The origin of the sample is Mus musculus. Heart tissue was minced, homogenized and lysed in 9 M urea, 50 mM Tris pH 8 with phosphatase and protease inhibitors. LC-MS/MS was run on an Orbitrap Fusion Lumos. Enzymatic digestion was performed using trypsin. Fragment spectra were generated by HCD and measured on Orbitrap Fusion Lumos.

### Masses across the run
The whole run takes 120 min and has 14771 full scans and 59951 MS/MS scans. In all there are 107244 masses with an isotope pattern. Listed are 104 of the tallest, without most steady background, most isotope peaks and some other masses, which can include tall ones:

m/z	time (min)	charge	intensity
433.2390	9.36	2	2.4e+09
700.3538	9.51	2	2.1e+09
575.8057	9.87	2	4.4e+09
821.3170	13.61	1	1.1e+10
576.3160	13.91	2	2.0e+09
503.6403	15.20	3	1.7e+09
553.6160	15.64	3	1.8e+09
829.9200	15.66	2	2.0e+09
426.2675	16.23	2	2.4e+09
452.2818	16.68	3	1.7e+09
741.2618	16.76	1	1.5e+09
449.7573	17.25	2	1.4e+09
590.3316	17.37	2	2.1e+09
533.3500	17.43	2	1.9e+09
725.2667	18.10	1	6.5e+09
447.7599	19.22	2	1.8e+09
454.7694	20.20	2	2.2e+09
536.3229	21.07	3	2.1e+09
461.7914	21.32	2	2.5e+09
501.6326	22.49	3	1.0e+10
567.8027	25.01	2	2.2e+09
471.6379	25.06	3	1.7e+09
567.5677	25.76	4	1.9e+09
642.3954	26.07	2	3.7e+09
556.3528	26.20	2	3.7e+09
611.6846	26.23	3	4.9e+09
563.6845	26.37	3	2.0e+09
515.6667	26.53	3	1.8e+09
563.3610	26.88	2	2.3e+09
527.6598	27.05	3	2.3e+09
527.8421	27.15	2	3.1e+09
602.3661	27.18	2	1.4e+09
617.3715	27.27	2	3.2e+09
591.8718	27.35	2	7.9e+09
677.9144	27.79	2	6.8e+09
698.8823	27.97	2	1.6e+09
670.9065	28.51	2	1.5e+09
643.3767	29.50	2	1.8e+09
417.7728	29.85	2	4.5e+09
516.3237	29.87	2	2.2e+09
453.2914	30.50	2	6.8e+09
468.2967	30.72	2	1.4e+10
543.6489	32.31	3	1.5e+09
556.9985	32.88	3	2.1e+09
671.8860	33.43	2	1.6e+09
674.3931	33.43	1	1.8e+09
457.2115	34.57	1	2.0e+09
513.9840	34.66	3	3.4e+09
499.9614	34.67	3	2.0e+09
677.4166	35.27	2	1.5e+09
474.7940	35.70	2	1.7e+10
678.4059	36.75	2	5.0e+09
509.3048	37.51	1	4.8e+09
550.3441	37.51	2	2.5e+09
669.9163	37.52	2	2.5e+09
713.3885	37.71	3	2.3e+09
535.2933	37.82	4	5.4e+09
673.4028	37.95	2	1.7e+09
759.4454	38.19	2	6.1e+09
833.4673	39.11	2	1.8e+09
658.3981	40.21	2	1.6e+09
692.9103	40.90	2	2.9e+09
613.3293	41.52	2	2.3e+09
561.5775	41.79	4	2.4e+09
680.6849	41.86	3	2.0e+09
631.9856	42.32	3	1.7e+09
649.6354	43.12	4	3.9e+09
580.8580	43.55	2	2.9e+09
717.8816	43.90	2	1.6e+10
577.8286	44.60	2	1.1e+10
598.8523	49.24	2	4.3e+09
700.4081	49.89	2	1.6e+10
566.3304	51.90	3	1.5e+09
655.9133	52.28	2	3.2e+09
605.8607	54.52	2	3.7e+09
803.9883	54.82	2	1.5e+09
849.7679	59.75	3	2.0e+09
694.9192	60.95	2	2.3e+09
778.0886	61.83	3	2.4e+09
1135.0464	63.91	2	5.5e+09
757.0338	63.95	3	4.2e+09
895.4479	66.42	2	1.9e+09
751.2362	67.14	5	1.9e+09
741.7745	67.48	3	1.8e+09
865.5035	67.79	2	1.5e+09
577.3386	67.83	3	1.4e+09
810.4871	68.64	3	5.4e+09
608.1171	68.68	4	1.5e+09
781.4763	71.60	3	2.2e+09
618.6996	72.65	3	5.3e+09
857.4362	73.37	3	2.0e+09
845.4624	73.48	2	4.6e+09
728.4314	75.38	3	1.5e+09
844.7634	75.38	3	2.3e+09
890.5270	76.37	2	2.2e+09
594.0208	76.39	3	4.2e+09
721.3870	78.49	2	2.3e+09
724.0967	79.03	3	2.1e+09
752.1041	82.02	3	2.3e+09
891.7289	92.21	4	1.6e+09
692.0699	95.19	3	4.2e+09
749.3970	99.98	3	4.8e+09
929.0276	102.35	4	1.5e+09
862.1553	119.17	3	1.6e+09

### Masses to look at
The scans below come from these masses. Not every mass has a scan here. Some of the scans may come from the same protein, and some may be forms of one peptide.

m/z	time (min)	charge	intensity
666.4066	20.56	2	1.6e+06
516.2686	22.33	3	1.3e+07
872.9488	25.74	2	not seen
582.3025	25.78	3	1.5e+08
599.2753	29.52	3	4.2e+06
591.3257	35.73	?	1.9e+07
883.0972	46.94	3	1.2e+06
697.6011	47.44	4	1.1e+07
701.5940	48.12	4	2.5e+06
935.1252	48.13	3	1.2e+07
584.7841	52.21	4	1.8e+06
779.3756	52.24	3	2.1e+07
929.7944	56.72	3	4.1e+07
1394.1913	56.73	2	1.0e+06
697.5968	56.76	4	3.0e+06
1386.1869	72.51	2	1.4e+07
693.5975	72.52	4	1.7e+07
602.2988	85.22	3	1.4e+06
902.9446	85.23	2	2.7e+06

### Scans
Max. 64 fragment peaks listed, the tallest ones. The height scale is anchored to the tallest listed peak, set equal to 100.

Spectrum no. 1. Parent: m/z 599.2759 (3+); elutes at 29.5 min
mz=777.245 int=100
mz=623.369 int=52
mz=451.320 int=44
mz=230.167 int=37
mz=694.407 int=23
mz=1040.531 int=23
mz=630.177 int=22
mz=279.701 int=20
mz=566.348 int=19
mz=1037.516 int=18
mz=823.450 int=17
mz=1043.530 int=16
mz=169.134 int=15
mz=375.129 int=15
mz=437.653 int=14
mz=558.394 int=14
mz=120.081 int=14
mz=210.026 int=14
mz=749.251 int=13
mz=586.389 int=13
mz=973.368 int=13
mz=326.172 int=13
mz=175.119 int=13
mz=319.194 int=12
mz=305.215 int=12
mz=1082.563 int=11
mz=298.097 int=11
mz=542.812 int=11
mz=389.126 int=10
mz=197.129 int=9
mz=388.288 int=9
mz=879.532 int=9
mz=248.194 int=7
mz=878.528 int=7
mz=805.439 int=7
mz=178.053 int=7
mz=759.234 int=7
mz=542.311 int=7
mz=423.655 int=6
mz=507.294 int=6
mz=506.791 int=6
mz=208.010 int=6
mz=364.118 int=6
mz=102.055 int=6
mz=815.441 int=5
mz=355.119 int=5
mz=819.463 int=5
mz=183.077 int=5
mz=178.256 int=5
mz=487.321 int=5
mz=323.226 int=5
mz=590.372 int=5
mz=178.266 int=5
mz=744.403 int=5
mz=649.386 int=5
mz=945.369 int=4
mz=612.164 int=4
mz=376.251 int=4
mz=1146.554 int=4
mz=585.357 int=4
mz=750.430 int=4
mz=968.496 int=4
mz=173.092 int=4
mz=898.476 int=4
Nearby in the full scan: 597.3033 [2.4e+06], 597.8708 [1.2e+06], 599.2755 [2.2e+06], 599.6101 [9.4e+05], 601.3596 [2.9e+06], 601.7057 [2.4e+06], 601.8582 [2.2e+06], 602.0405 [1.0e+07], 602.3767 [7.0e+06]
Shortlist:
1. C(cam)HGC(cam)DFPVEAGDK(tmtpro) | 99%
Protein: LIM domain-binding protein 3 (Ldb3, Q9JKS4)
Peak identities: imm. E at 102.06; imm. F at 120.08; internal PV-28 at 169.13; internal PV at 197.13; b2 at 298.10; intact tag at 305.22; internal PVE at 326.17; b3 at 355.12; b6^2 at 389.13; b7^2 at 437.65; y1 at 451.32; y2 at 566.35; b5-18 at 612.16; y3 at 623.37; b5 at 630.18; y4 at 694.41; a6 at 749.25; b6-18 at 759.23; b6 at 777.25; y5-18 at 805.44; y5 at 823.45; a8 at 945.37; b8 at 973.37

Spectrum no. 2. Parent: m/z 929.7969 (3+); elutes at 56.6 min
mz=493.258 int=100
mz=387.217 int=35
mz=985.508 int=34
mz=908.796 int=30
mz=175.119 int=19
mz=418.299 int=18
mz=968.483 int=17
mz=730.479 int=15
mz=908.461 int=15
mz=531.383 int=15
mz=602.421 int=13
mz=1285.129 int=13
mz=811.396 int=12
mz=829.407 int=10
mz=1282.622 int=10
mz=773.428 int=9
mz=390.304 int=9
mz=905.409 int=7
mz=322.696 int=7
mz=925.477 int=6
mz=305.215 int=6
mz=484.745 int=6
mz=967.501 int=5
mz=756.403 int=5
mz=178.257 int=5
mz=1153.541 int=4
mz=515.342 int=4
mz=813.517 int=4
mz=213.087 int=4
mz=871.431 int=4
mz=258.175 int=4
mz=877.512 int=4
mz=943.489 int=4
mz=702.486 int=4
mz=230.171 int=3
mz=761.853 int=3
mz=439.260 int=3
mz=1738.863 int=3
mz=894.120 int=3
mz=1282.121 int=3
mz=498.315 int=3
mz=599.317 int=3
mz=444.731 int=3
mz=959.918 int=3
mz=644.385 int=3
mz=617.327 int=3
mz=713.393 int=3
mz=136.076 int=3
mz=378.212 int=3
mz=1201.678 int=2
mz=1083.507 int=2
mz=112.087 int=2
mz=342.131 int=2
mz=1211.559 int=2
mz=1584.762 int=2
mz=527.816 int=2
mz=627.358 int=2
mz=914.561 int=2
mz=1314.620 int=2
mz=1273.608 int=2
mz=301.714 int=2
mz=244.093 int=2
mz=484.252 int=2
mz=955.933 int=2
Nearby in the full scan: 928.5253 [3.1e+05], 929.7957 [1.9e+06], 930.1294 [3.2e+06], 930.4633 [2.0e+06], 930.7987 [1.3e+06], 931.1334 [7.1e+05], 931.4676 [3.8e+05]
Shortlist:
1. (tmtpro)-ILAQM(ox)TGTEYMQDPDEEALRR | 99%
Protein: LIM domain-binding protein 3 (Ldb3, Q9JKS4)
Peak identities: imm. R-17 at 112.09; imm. Y at 136.08; y1 at 175.12; internal DP at 213.09; internal QD at 244.09; y4^2 at 258.18; intact tag at 305.22; y5^2 at 322.70; internal PDE at 342.13; y6-18^2 at 378.21; y6^2 at 387.22; a1 at 390.30; b1 at 418.30; y7^2 at 444.73; y8-18^2 at 484.25; y8-17^2 at 484.75; y8^2 at 493.26; y4-17 at 498.32; y4 at 515.34; b2 at 531.38; b3 at 602.42; y5-17 at 627.36; y5 at 644.39; a4 at 702.49; b4 at 730.48; y6-17 at 756.40; y12^2 at 761.85; y6 at 773.43; b5-64 at 813.52; y7-17 at 871.43; b5 at 877.51; y15^2 at 905.41; p-64^3 at 908.46; p-64^3 isotope at 908.80; b6-64 at 914.56; y16^2 at 955.93; y8-18 at 967.50; y8-17 at 968.48; y8 at 985.51; y9-17 at 1083.51; b9-64 at 1201.68; y10-17 at 1211.56; b13-64 at 1738.86

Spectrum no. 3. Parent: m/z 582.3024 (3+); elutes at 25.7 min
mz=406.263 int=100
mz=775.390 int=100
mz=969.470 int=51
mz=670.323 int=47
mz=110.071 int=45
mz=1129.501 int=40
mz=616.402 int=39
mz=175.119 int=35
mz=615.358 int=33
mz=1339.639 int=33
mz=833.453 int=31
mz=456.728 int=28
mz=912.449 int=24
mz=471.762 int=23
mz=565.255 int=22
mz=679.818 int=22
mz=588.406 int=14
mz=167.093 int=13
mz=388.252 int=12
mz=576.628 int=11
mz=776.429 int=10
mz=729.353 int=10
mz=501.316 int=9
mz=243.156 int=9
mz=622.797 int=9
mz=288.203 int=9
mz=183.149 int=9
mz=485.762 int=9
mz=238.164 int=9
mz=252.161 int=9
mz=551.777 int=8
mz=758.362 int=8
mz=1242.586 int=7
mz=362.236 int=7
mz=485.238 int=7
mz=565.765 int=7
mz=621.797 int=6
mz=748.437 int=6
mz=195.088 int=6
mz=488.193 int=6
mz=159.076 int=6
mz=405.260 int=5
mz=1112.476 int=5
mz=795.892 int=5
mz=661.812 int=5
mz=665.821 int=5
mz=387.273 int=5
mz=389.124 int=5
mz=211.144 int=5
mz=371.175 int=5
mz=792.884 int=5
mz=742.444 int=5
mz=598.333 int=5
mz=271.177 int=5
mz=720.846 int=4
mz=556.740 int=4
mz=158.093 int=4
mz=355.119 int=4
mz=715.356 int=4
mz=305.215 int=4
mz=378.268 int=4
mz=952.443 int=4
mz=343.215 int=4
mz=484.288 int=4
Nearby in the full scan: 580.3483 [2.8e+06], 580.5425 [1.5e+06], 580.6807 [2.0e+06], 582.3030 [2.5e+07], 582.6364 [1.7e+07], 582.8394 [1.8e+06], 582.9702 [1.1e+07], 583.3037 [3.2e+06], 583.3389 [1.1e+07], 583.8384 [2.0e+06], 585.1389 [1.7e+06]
Shortlist:
1. (tmtpro)-TPLC(cam)GHC(cam)NNVIR | 99%
Protein: LIM domain-binding protein 3 (Ldb3, Q9JKS4)
Peak identities: imm. H at 110.07; y1-17 at 158.09; internal GH-28 at 167.09; y1 at 175.12; internal PL-28 at 183.15; internal GH at 195.09; internal PL at 211.14; y2-17 at 271.18; y2 at 288.20; intact tag at 305.22; internal C(cam)GH at 355.12; internal PLC(cam) at 371.18; a1 at 378.27; y3 at 387.27; internal C(cam)NN at 389.12; b1 at 406.26; y7^2 at 456.73; y4-17 at 484.29; y8^2 at 485.24; b6^2 at 485.76; internal C(cam)NNV at 488.19; y4 at 501.32; y9-17^2 at 556.74; y9^2 at 565.26; p-17^3 at 576.63; a3 at 588.41; y5-17 at 598.33; y5 at 615.36; b3 at 616.40; y10^2 at 621.80; b8^2 at 622.80; y11-17^2 at 661.81; y11^2 at 670.32; b9^2 at 679.82; b10-17^2 at 720.85; b10^2 at 729.35; a4 at 748.44; y6-17 at 758.36; y6 at 775.39; b4 at 776.43; b5 at 833.45; y7 at 912.45; y8-17 at 952.44; y8 at 969.47; y9-17 at 1112.48; y9 at 1129.50; y10 at 1242.59; y11 at 1339.64

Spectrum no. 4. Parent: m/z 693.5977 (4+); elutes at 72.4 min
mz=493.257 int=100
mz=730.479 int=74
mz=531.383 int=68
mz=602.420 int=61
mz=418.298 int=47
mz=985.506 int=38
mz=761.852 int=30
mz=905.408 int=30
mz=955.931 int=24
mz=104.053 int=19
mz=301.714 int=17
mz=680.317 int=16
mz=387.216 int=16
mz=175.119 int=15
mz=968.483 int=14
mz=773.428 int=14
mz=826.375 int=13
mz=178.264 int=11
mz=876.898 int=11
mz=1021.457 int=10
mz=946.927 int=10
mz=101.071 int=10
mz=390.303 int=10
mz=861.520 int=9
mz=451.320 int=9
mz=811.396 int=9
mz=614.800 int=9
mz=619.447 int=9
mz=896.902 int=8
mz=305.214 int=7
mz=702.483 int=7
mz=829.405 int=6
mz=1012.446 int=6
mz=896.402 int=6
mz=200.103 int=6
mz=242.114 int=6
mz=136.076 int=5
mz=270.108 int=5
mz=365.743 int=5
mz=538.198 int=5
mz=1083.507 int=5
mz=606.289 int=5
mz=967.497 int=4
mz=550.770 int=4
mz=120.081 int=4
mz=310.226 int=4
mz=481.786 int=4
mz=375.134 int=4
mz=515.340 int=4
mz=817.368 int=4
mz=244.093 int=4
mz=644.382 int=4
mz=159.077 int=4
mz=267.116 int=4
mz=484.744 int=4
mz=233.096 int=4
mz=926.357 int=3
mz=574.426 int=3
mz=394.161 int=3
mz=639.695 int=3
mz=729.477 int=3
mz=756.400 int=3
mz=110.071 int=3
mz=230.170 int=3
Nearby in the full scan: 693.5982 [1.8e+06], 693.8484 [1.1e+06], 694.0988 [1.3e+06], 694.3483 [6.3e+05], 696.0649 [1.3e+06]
Relative to scan 2, this peptide measures about 16.01 Da lighter. Recurring here: scan 2's y5, y6, y6^2, y8, y8^2, y12^2, y15^2 and y16^2. Moved by the same mass: scan 2's b5 to 861.52.
Shortlist:
1. (tmtpro)-ILAQMTGTEYMQDPDEEALRR | 99%
Protein: LIM domain-binding protein 3 (Ldb3, Q9JKS4)
Peak identities: imm. Q at 101.07; imm. M at 104.05; imm. Y at 136.08; internal TG at 159.08; y1 at 175.12; internal AQ at 200.10; internal MT at 233.10; internal QD at 244.09; intact tag at 305.21; internal MQD at 375.13; y6^2 at 387.22; a1 at 390.30; internal TEY at 394.16; b1 at 418.30; y8-17^2 at 484.74; y8^2 at 493.26; y4 at 515.34; b2 at 531.38; internal YMQD at 538.20; y9^2 at 550.77; a3 at 574.43; b3 at 602.42; y10-17^2 at 606.29; y10^2 at 614.80; y5 at 644.38; y11^2 at 680.32; a4 at 702.48; b4 at 730.48; y6-17 at 756.40; y12^2 at 761.85; y6 at 773.43; y13-18^2 at 817.37; y13^2 at 826.38; b5 at 861.52; y14^2 at 876.90; y15-18^2 at 896.40; y15-17^2 at 896.90; y15^2 at 905.41; y16-18^2 at 946.93; y16^2 at 955.93; y8-18 at 967.50; y8-17 at 968.48; y8 at 985.51; y17-18^2 at 1012.45; y17^2 at 1021.46; y9-17 at 1083.51

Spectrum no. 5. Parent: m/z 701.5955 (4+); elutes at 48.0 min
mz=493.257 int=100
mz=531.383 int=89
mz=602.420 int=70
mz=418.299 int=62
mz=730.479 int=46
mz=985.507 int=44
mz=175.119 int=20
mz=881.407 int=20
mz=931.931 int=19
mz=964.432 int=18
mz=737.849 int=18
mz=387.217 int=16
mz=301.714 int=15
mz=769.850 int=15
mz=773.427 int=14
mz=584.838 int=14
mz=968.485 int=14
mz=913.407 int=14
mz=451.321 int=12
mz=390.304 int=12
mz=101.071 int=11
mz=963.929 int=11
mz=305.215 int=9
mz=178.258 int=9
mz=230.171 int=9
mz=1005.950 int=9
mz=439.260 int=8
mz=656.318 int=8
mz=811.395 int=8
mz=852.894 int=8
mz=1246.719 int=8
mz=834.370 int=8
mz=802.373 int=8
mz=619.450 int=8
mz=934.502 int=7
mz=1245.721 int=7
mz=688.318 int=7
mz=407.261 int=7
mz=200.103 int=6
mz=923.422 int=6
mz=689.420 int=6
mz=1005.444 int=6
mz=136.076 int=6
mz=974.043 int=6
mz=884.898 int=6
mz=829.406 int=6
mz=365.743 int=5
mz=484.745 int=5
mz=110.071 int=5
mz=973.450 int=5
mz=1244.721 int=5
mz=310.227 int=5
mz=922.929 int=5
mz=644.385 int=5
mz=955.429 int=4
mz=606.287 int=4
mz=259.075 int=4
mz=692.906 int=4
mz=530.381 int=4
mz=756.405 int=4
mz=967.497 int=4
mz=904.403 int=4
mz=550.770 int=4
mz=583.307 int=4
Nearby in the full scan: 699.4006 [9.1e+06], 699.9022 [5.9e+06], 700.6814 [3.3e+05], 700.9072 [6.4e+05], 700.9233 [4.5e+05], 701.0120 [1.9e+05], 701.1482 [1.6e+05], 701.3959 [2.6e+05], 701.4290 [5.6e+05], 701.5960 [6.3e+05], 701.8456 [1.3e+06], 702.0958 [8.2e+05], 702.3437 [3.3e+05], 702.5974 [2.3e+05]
Compared with scan 2, this peptide measures about 15.98 Da heavier. The peaks in common include scan 2's b3, b4, y1, y5, y6, y6^2, y8 and y8^2. Moved by the same mass, divided by the ion's charge: that scan's y12^2 to 769.85, y15^2 to 913.41, y16^2 to 963.93.
Shortlist:
1. (tmtpro)-ILAQM(ox)TGTEYM(ox)QDPDEEALRR | 99%
Protein: LIM domain-binding protein 3 (Ldb3, Q9JKS4)
Peak identities: imm. Q at 101.07; imm. Y at 136.08; y1 at 175.12; internal AQ at 200.10; intact tag at 305.22; y6^2 at 387.22; a1 at 390.30; b1 at 418.30; y8-17^2 at 484.75; y8^2 at 493.26; b2 at 531.38; y9^2 at 550.77; b3 at 602.42; y10-17^2 at 606.29; y5 at 644.39; y11-64^2 at 656.32; y11^2 at 688.32; b4 at 730.48; y12-64^2 at 737.85; y6-17 at 756.41; y12^2 at 769.85; y6 at 773.43; y13-64^2 at 802.37; y13^2 at 834.37; y14-64^2 at 852.89; y15-64^2 at 881.41; y14^2 at 884.90; y15-18^2 at 904.40; y15^2 at 913.41; y16-64^2 at 931.93; y16^2 at 963.93; y16^2 isotope at 964.43; y8-18 at 967.50; y8-17 at 968.49; y8 at 985.51

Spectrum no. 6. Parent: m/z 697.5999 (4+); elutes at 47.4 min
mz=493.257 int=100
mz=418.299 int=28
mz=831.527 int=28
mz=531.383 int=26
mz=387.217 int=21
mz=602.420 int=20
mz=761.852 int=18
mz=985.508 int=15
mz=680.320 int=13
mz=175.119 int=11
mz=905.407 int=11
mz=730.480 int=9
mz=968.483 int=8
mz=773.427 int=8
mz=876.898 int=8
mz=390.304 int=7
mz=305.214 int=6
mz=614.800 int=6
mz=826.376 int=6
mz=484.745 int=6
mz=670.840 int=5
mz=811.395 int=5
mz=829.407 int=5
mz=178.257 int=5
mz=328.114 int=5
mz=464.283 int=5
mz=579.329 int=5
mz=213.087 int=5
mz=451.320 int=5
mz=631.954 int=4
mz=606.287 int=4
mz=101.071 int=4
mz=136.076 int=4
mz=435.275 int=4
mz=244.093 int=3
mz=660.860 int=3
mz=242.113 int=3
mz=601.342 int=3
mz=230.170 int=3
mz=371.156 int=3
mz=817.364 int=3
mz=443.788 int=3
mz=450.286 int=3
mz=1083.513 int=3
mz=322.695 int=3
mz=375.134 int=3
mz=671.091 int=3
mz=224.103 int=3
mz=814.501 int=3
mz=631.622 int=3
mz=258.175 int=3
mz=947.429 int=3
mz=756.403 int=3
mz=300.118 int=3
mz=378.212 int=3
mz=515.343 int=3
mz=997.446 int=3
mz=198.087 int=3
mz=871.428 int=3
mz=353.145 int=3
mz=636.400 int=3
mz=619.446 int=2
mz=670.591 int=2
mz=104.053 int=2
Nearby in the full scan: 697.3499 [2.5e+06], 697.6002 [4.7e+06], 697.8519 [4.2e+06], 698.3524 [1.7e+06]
Same neutral mass as scan 2, at another charge, but 9 min earlier. Shared peaks include scan 2's y4^2, y5^2, y6, y6^2, y8, y8^2, y12^2 and y15^2.
Shortlist:
1. (tmtpro)-ILAQM(ox)TGTEYMQDPDEEALRR | 98%
Protein: LIM domain-binding protein 3 (Ldb3, Q9JKS4)
Peak identities: imm. Q at 101.07; imm. M at 104.05; imm. Y at 136.08; y1 at 175.12; internal DP at 213.09; internal QD at 244.09; y4^2 at 258.18; intact tag at 305.21; y5^2 at 322.70; internal DPD at 328.11; internal MQD at 375.13; y6-18^2 at 378.21; y6^2 at 387.22; a1 at 390.30; b1 at 418.30; y8-17^2 at 484.75; y8^2 at 493.26; y4 at 515.34; b2 at 531.38; b3 at 602.42; y10-17^2 at 606.29; y10^2 at 614.80; y11^2 at 680.32; b4 at 730.48; y6-17 at 756.40; y12^2 at 761.85; y6 at 773.43; y13-18^2 at 817.36; y13^2 at 826.38; y7-17 at 871.43; y14^2 at 876.90; y15^2 at 905.41; y8-17 at 968.48; y8 at 985.51; y9-17 at 1083.51

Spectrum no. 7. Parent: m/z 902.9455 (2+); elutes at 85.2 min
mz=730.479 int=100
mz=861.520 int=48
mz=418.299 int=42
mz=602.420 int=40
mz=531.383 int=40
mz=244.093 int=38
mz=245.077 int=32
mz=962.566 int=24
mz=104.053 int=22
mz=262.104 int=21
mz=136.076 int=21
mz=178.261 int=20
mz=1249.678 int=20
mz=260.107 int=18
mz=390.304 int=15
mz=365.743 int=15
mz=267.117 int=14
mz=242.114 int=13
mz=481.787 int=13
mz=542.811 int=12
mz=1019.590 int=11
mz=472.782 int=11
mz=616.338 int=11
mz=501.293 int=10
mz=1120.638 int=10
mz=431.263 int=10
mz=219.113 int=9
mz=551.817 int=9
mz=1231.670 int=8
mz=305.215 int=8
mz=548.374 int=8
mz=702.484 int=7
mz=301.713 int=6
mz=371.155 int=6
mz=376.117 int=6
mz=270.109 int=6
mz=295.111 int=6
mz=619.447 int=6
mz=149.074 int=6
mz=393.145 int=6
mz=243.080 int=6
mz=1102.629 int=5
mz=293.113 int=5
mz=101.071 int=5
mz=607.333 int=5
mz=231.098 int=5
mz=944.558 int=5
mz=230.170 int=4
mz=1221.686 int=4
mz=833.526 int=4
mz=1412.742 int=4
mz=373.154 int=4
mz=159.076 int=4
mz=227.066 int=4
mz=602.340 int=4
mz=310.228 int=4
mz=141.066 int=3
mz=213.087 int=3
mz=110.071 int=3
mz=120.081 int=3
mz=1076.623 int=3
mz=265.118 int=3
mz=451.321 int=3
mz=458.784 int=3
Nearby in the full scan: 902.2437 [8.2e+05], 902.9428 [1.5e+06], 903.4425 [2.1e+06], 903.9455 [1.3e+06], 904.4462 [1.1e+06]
Against scan 4, the neutral mass is about 966.49 Da lighter. Shared peaks include that scan's b1, b2, b3, b4 and b5.
Shortlist:
1. (tmtpro)-ILAQMTGTEYMQD | 99%
Protein: LIM domain-binding protein 3 (Ldb3, Q9JKS4)
Peak identities: imm. Q at 101.07; imm. M at 104.05; imm. Y at 136.08; internal TG-18 at 141.07; internal TG at 159.08; internal TE-18 at 213.09; internal TE at 231.10; y2-18 at 244.09; y2-17 at 245.08; internal QM at 260.11; y2 at 262.10; internal EY-28 at 265.12; internal YM-28 at 267.12; internal EY at 293.11; internal YM at 295.11; intact tag at 305.22; y3-17 at 376.12; a1 at 390.30; y3 at 393.15; b1 at 418.30; b2 at 531.38; b3 at 602.42; a4 at 702.48; b4 at 730.48; a5 at 833.53; b5 at 861.52; b6-18 at 944.56; b6 at 962.57; b7 at 1019.59; b8-18 at 1102.63; b8 at 1120.64; a9 at 1221.69; b9-18 at 1231.67; b9 at 1249.68; b10 at 1412.74

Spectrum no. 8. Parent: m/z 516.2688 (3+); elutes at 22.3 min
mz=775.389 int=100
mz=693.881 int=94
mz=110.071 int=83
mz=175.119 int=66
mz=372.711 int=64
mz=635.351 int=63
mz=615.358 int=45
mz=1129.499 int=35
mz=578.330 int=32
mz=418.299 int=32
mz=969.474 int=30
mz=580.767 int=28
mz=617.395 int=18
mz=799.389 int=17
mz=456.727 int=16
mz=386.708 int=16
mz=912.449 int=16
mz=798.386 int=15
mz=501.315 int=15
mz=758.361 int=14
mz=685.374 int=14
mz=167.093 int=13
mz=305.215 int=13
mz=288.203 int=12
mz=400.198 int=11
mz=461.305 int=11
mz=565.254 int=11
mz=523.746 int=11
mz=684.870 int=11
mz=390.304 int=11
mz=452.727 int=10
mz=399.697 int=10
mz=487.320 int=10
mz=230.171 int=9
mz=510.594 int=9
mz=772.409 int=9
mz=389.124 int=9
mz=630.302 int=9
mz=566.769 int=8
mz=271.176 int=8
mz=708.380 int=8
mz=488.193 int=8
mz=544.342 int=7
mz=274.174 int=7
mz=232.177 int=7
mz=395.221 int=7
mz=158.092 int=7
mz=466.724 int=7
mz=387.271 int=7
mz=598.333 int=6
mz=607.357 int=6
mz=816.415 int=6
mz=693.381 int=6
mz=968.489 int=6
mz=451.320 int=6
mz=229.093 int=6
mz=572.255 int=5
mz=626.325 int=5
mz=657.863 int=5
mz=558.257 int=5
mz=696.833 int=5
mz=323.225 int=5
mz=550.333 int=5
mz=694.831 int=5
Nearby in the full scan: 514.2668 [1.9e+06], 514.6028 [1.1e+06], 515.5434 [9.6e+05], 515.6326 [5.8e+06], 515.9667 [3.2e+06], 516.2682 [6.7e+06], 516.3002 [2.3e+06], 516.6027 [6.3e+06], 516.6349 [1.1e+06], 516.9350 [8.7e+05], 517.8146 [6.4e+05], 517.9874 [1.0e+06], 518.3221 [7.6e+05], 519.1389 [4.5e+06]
Relative to scan 3, this peptide measures about 198.10 Da lighter. Shared peaks include that scan's y4, y5, y6, y7, y7^2, y8, y9 and y9^2. Moved by the same mass, divided by the ion's charge: that scan's b3 to 418.30 (b1 here), b4 to 578.33 (b2 here), b5 to 635.35 (b3 here), b6^2 to 386.71 (b4^2 here), b8^2 to 523.75 (b6^2 here).
Shortlist:
1. (tmtpro)-LC(cam)GHC(cam)NNVIR | 99%
Protein: LIM domain-binding protein 3 (Ldb3, Q9JKS4)
Peak identities: imm. H at 110.07; y1-17 at 158.09; y1 at 175.12; internal NN at 229.09; y2-17 at 271.18; y2 at 288.20; intact tag at 305.22; b4^2 at 386.71; y3 at 387.27; internal C(cam)NN at 389.12; a1 at 390.30; b1 at 418.30; y7^2 at 456.73; b5^2 at 466.72; internal C(cam)NNV at 488.19; y4 at 501.32; p-17^3 at 510.59; b6^2 at 523.75; a2 at 550.33; y9^2 at 565.25; b7-17^2 at 572.26; b2 at 578.33; b7^2 at 580.77; y5-17 at 598.33; a3 at 607.36; y5 at 615.36; b8^2 at 630.30; b3 at 635.35; y6-17 at 758.36; b4 at 772.41; y6 at 775.39; y7 at 912.45; y8 at 969.47; y9 at 1129.50

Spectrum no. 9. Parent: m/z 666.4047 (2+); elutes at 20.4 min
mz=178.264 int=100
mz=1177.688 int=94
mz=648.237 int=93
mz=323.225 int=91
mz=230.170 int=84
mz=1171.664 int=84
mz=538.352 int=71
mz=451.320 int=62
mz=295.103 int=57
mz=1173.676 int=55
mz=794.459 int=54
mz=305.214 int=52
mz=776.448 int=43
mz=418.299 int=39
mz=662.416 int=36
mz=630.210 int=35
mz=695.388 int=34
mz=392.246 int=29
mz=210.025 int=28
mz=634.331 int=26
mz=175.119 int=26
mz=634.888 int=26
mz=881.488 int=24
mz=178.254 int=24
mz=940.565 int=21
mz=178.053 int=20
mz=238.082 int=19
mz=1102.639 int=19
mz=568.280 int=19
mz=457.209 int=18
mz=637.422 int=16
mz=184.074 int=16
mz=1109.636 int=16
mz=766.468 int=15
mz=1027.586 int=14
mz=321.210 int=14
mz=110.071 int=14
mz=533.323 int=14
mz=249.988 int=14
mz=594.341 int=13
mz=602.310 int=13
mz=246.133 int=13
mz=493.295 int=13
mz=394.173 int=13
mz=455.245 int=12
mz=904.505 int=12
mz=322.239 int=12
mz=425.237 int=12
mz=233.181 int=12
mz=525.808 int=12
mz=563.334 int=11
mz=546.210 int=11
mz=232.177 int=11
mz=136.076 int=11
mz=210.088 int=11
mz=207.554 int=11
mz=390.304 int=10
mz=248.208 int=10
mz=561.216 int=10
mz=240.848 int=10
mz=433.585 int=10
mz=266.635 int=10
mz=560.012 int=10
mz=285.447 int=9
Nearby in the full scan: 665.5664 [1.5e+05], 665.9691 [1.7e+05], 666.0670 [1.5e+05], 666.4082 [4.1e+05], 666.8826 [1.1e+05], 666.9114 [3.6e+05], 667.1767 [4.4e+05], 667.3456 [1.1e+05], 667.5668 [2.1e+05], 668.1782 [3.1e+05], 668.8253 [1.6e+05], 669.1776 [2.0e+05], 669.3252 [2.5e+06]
Shortlist:
1. (tmtpro)-STTTVSK(tmtpro) | 99%
Protein: LIM domain-binding protein 3 (Ldb3, Q9JKS4)
Peak identities: intact tag at 305.21; b1 at 392.25; y1 at 451.32; b2 at 493.30; y2 at 538.35; b3 at 594.34; y3 at 637.42; b4 at 695.39; a5 at 766.47; b5-18 at 776.45; b5 at 794.46; b6 at 881.49; y6 at 940.57

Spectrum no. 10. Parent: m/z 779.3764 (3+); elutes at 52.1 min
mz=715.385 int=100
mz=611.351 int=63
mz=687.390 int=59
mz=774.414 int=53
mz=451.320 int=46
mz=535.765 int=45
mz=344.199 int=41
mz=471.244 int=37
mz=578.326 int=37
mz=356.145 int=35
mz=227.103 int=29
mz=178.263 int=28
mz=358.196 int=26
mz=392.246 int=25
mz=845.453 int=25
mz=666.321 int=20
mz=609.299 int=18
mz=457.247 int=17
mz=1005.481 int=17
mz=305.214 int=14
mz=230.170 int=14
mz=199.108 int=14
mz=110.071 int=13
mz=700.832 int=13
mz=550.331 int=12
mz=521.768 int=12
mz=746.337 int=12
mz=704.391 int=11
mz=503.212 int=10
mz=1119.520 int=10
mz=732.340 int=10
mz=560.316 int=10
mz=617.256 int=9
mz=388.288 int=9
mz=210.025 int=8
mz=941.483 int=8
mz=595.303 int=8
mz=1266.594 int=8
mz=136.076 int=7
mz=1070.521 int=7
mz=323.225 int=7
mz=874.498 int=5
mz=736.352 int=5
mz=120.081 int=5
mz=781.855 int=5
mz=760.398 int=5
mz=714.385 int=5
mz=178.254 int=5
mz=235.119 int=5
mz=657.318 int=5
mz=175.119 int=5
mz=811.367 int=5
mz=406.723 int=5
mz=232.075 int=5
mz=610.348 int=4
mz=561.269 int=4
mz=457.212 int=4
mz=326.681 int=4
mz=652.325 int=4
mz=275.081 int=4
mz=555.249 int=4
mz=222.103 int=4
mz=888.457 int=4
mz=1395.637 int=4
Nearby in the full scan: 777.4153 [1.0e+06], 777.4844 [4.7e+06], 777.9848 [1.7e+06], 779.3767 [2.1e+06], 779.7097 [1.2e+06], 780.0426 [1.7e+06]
Shortlist:
1. (tmtpro)-SWHPEEFNC(cam)AYC(cam)K(tmtpro) | 99%
Protein: LIM domain-binding protein 3 (Ldb3, Q9JKS4)
Peak identities: imm. H at 110.07; imm. F at 120.08; imm. Y at 136.08; internal PE-28 at 199.11; internal PE at 227.10; internal C(cam)A at 232.08; internal HP at 235.12; internal NC(cam) at 275.08; intact tag at 305.21; internal PEE at 356.15; b3^2 at 358.20; b1 at 392.25; b4^2 at 406.72; y1 at 451.32; b5^2 at 471.24; internal PEEF at 503.21; b6^2 at 535.77; a2 at 550.33; b2-18 at 560.32; b2 at 578.33; b7^2 at 609.30; y2 at 611.35; internal PEEFN at 617.26; b8-18^2 at 657.32; b8^2 at 666.32; a3 at 687.39; b3 at 715.39; b9^2 at 746.34; y3 at 774.41; b10^2 at 781.86; y10^2 at 811.37; y4 at 845.45; b5 at 941.48; y5 at 1005.48; b6 at 1070.52; y6 at 1119.52; y7 at 1266.59; y8 at 1395.64

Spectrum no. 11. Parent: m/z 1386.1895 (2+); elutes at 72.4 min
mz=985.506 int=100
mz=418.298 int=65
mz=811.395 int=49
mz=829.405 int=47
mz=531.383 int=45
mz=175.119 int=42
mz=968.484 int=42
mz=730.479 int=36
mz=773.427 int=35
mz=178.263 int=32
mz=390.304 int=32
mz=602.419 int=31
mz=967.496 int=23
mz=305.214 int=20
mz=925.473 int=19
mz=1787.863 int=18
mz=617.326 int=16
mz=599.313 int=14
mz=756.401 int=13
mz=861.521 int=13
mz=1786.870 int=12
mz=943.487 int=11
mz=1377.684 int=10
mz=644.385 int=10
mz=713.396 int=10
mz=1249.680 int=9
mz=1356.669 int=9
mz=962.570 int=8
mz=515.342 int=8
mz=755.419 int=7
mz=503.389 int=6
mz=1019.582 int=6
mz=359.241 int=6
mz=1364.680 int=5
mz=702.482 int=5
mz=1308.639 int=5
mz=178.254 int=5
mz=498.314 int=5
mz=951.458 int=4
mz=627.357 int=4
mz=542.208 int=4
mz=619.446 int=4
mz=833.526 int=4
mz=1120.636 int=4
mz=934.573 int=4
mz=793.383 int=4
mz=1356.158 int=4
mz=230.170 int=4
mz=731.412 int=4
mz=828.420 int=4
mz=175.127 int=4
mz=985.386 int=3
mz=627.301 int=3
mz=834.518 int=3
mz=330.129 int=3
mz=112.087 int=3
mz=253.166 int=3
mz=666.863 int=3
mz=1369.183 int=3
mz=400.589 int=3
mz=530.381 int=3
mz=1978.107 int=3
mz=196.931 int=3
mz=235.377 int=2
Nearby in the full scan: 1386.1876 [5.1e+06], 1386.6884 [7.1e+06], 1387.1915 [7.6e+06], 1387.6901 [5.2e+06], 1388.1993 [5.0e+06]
Same neutral mass as scan 4, in a different charge state and at about the same time. Shared peaks include scan 4's b3, b4, b5, y1, y4, y5, y6 and y8.
Shortlist:
1. (tmtpro)-ILAQMTGTEYMQDPDEEALRR | 99%
Protein: LIM domain-binding protein 3 (Ldb3, Q9JKS4)
Peak identities: imm. R-17 at 112.09; y1 at 175.12; intact tag at 305.21; internal EEA at 330.13; a1 at 390.30; b1 at 418.30; y4-17 at 498.31; a2 at 503.39; y4 at 515.34; b2 at 531.38; internal PDEEA at 542.21; b3 at 602.42; y5-17 at 627.36; y5 at 644.39; a4 at 702.48; b4 at 730.48; y6-18 at 755.42; y6-17 at 756.40; y6 at 773.43; a5 at 833.53; b5 at 861.52; a6 at 934.57; b6 at 962.57; y8-18 at 967.50; y8-17 at 968.48; y8 at 985.51; b7 at 1019.58; b8 at 1120.64; b9 at 1249.68; p-17^2 at 1377.68; b13 at 1786.87; b13 isotope at 1787.86

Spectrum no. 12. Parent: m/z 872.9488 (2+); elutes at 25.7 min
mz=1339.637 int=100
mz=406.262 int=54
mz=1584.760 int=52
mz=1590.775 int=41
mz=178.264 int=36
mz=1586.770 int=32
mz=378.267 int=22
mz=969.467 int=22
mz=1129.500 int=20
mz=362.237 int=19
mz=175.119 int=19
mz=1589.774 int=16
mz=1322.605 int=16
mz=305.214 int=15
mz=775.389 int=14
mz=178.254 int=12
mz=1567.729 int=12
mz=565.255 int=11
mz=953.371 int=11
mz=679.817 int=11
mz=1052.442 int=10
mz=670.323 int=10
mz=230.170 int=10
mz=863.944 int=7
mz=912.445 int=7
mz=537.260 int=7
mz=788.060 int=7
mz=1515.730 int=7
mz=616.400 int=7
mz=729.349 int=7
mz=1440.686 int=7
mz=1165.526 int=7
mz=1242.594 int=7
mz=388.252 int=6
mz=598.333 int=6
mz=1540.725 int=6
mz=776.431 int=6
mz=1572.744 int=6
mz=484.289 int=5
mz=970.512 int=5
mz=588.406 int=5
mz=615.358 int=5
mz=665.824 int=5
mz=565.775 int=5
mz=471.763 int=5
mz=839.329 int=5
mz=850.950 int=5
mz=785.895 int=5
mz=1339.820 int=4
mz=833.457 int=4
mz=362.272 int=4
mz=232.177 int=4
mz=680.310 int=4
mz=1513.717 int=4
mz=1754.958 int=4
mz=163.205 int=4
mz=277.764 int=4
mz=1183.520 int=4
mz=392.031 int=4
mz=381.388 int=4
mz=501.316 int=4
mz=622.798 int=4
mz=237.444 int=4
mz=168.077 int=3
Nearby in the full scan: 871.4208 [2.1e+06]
Same neutral mass as scan 3, at another charge and at about the same time. Recurring here: that scan's y6, y7, y8, y9, y9^2, y10, y11 and y11^2.
Shortlist:
1. (tmtpro)-TPLC(cam)GHC(cam)NNVIR | 99%
Protein: LIM domain-binding protein 3 (Ldb3, Q9JKS4)
Peak identities: y1 at 175.12; intact tag at 305.21; a1 at 378.27; b1 at 406.26; y4-17 at 484.29; y4 at 501.32; y9^2 at 565.26; b7^2 at 565.78; a3 at 588.41; y5-17 at 598.33; y5 at 615.36; b3 at 616.40; b8^2 at 622.80; y11^2 at 670.32; b9^2 at 679.82; b10^2 at 729.35; y6 at 775.39; b4 at 776.43; b11^2 at 785.90; b5 at 833.46; p-18^2 at 863.94; y7 at 912.45; y8 at 969.47; b6 at 970.51; y9 at 1129.50; y10 at 1242.59; y11-17 at 1322.61; y11 at 1339.64

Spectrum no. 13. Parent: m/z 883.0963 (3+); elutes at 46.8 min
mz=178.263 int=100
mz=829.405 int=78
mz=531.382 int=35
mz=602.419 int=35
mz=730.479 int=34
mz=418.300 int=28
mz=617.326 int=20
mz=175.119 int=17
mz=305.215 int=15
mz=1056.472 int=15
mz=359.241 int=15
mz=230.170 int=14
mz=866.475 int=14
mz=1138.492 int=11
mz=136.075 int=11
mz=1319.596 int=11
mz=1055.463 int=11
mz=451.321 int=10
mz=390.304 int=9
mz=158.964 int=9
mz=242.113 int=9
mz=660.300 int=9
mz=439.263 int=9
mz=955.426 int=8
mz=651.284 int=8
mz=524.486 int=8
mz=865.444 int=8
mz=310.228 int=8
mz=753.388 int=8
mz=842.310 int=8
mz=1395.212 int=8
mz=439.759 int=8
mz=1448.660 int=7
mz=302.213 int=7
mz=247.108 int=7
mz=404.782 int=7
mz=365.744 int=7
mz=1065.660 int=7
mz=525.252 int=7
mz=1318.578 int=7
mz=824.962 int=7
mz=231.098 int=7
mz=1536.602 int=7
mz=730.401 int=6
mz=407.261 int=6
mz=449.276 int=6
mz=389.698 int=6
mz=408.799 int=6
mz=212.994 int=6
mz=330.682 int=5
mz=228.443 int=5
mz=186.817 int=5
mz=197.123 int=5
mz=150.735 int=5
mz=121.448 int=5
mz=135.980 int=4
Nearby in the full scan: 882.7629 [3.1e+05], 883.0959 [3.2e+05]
Compared with scan 2, the neutral mass is about 140.10 Da lighter. Shared peaks include that scan's b1, b2, b3, b4 and y1.
Shortlist:
1. (tmtpro)-ILAQM(ox)TGTEYM(ox)QDPDEEALR | 90%
Protein: LIM domain-binding protein 3 (Ldb3, Q9JKS4)
Peak identities: imm. Y at 136.08; y1 at 175.12; intact tag at 305.22; y3 at 359.24; a1 at 390.30; b1 at 418.30; b2 at 531.38; b3 at 602.42; y5 at 617.33; b4 at 730.48; y7 at 829.41; y9-17 at 1055.46

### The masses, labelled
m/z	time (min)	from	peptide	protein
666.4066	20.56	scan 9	(tmtpro)-STTTVSK(tmtpro)	Ldb3
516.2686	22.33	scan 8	(tmtpro)-LC(cam)GHC(cam)NNVIR	Ldb3
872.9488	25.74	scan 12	(tmtpro)-TPLC(cam)GHC(cam)NNVIR	Ldb3
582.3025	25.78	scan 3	(tmtpro)-TPLC(cam)GHC(cam)NNVIR	Ldb3
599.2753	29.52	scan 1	C(cam)HGC(cam)DFPVEAGDK(tmtpro)	Ldb3
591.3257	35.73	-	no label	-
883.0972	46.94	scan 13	(tmtpro)-ILAQM(ox)TGTEYM(ox)QDPDEEALR	Ldb3
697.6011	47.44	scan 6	(tmtpro)-ILAQM(ox)TGTEYMQDPDEEALRR	Ldb3
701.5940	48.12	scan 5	(tmtpro)-ILAQM(ox)TGTEYM(ox)QDPDEEALRR	Ldb3
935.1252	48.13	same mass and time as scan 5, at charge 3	(tmtpro)-ILAQM(ox)TGTEYM(ox)QDPDEEALRR	Ldb3
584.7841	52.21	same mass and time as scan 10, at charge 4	(tmtpro)-SWHPEEFNC(cam)AYC(cam)K(tmtpro)	Ldb3
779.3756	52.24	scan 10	(tmtpro)-SWHPEEFNC(cam)AYC(cam)K(tmtpro)	Ldb3
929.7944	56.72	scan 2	(tmtpro)-ILAQM(ox)TGTEYMQDPDEEALRR	Ldb3
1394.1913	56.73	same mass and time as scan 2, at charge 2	(tmtpro)-ILAQM(ox)TGTEYMQDPDEEALRR	Ldb3
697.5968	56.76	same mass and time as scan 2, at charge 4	(tmtpro)-ILAQM(ox)TGTEYMQDPDEEALRR	Ldb3
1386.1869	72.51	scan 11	(tmtpro)-ILAQMTGTEYMQDPDEEALRR	Ldb3
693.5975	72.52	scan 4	(tmtpro)-ILAQMTGTEYMQDPDEEALRR	Ldb3
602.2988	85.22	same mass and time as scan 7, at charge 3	(tmtpro)-ILAQMTGTEYMQD	Ldb3
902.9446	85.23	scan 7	(tmtpro)-ILAQMTGTEYMQD	Ldb3

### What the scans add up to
- Scans 1, 2, 3, 4, 5, 6, 7, 8, 9, 10, 11, 12 and 13: 8 peptides of LIM domain-binding protein 3 (Ldb3, Q9JKS4). These scans cover residues 274-294, 501-507, 544-555, 565-577 and 665-677 of its 723 residues.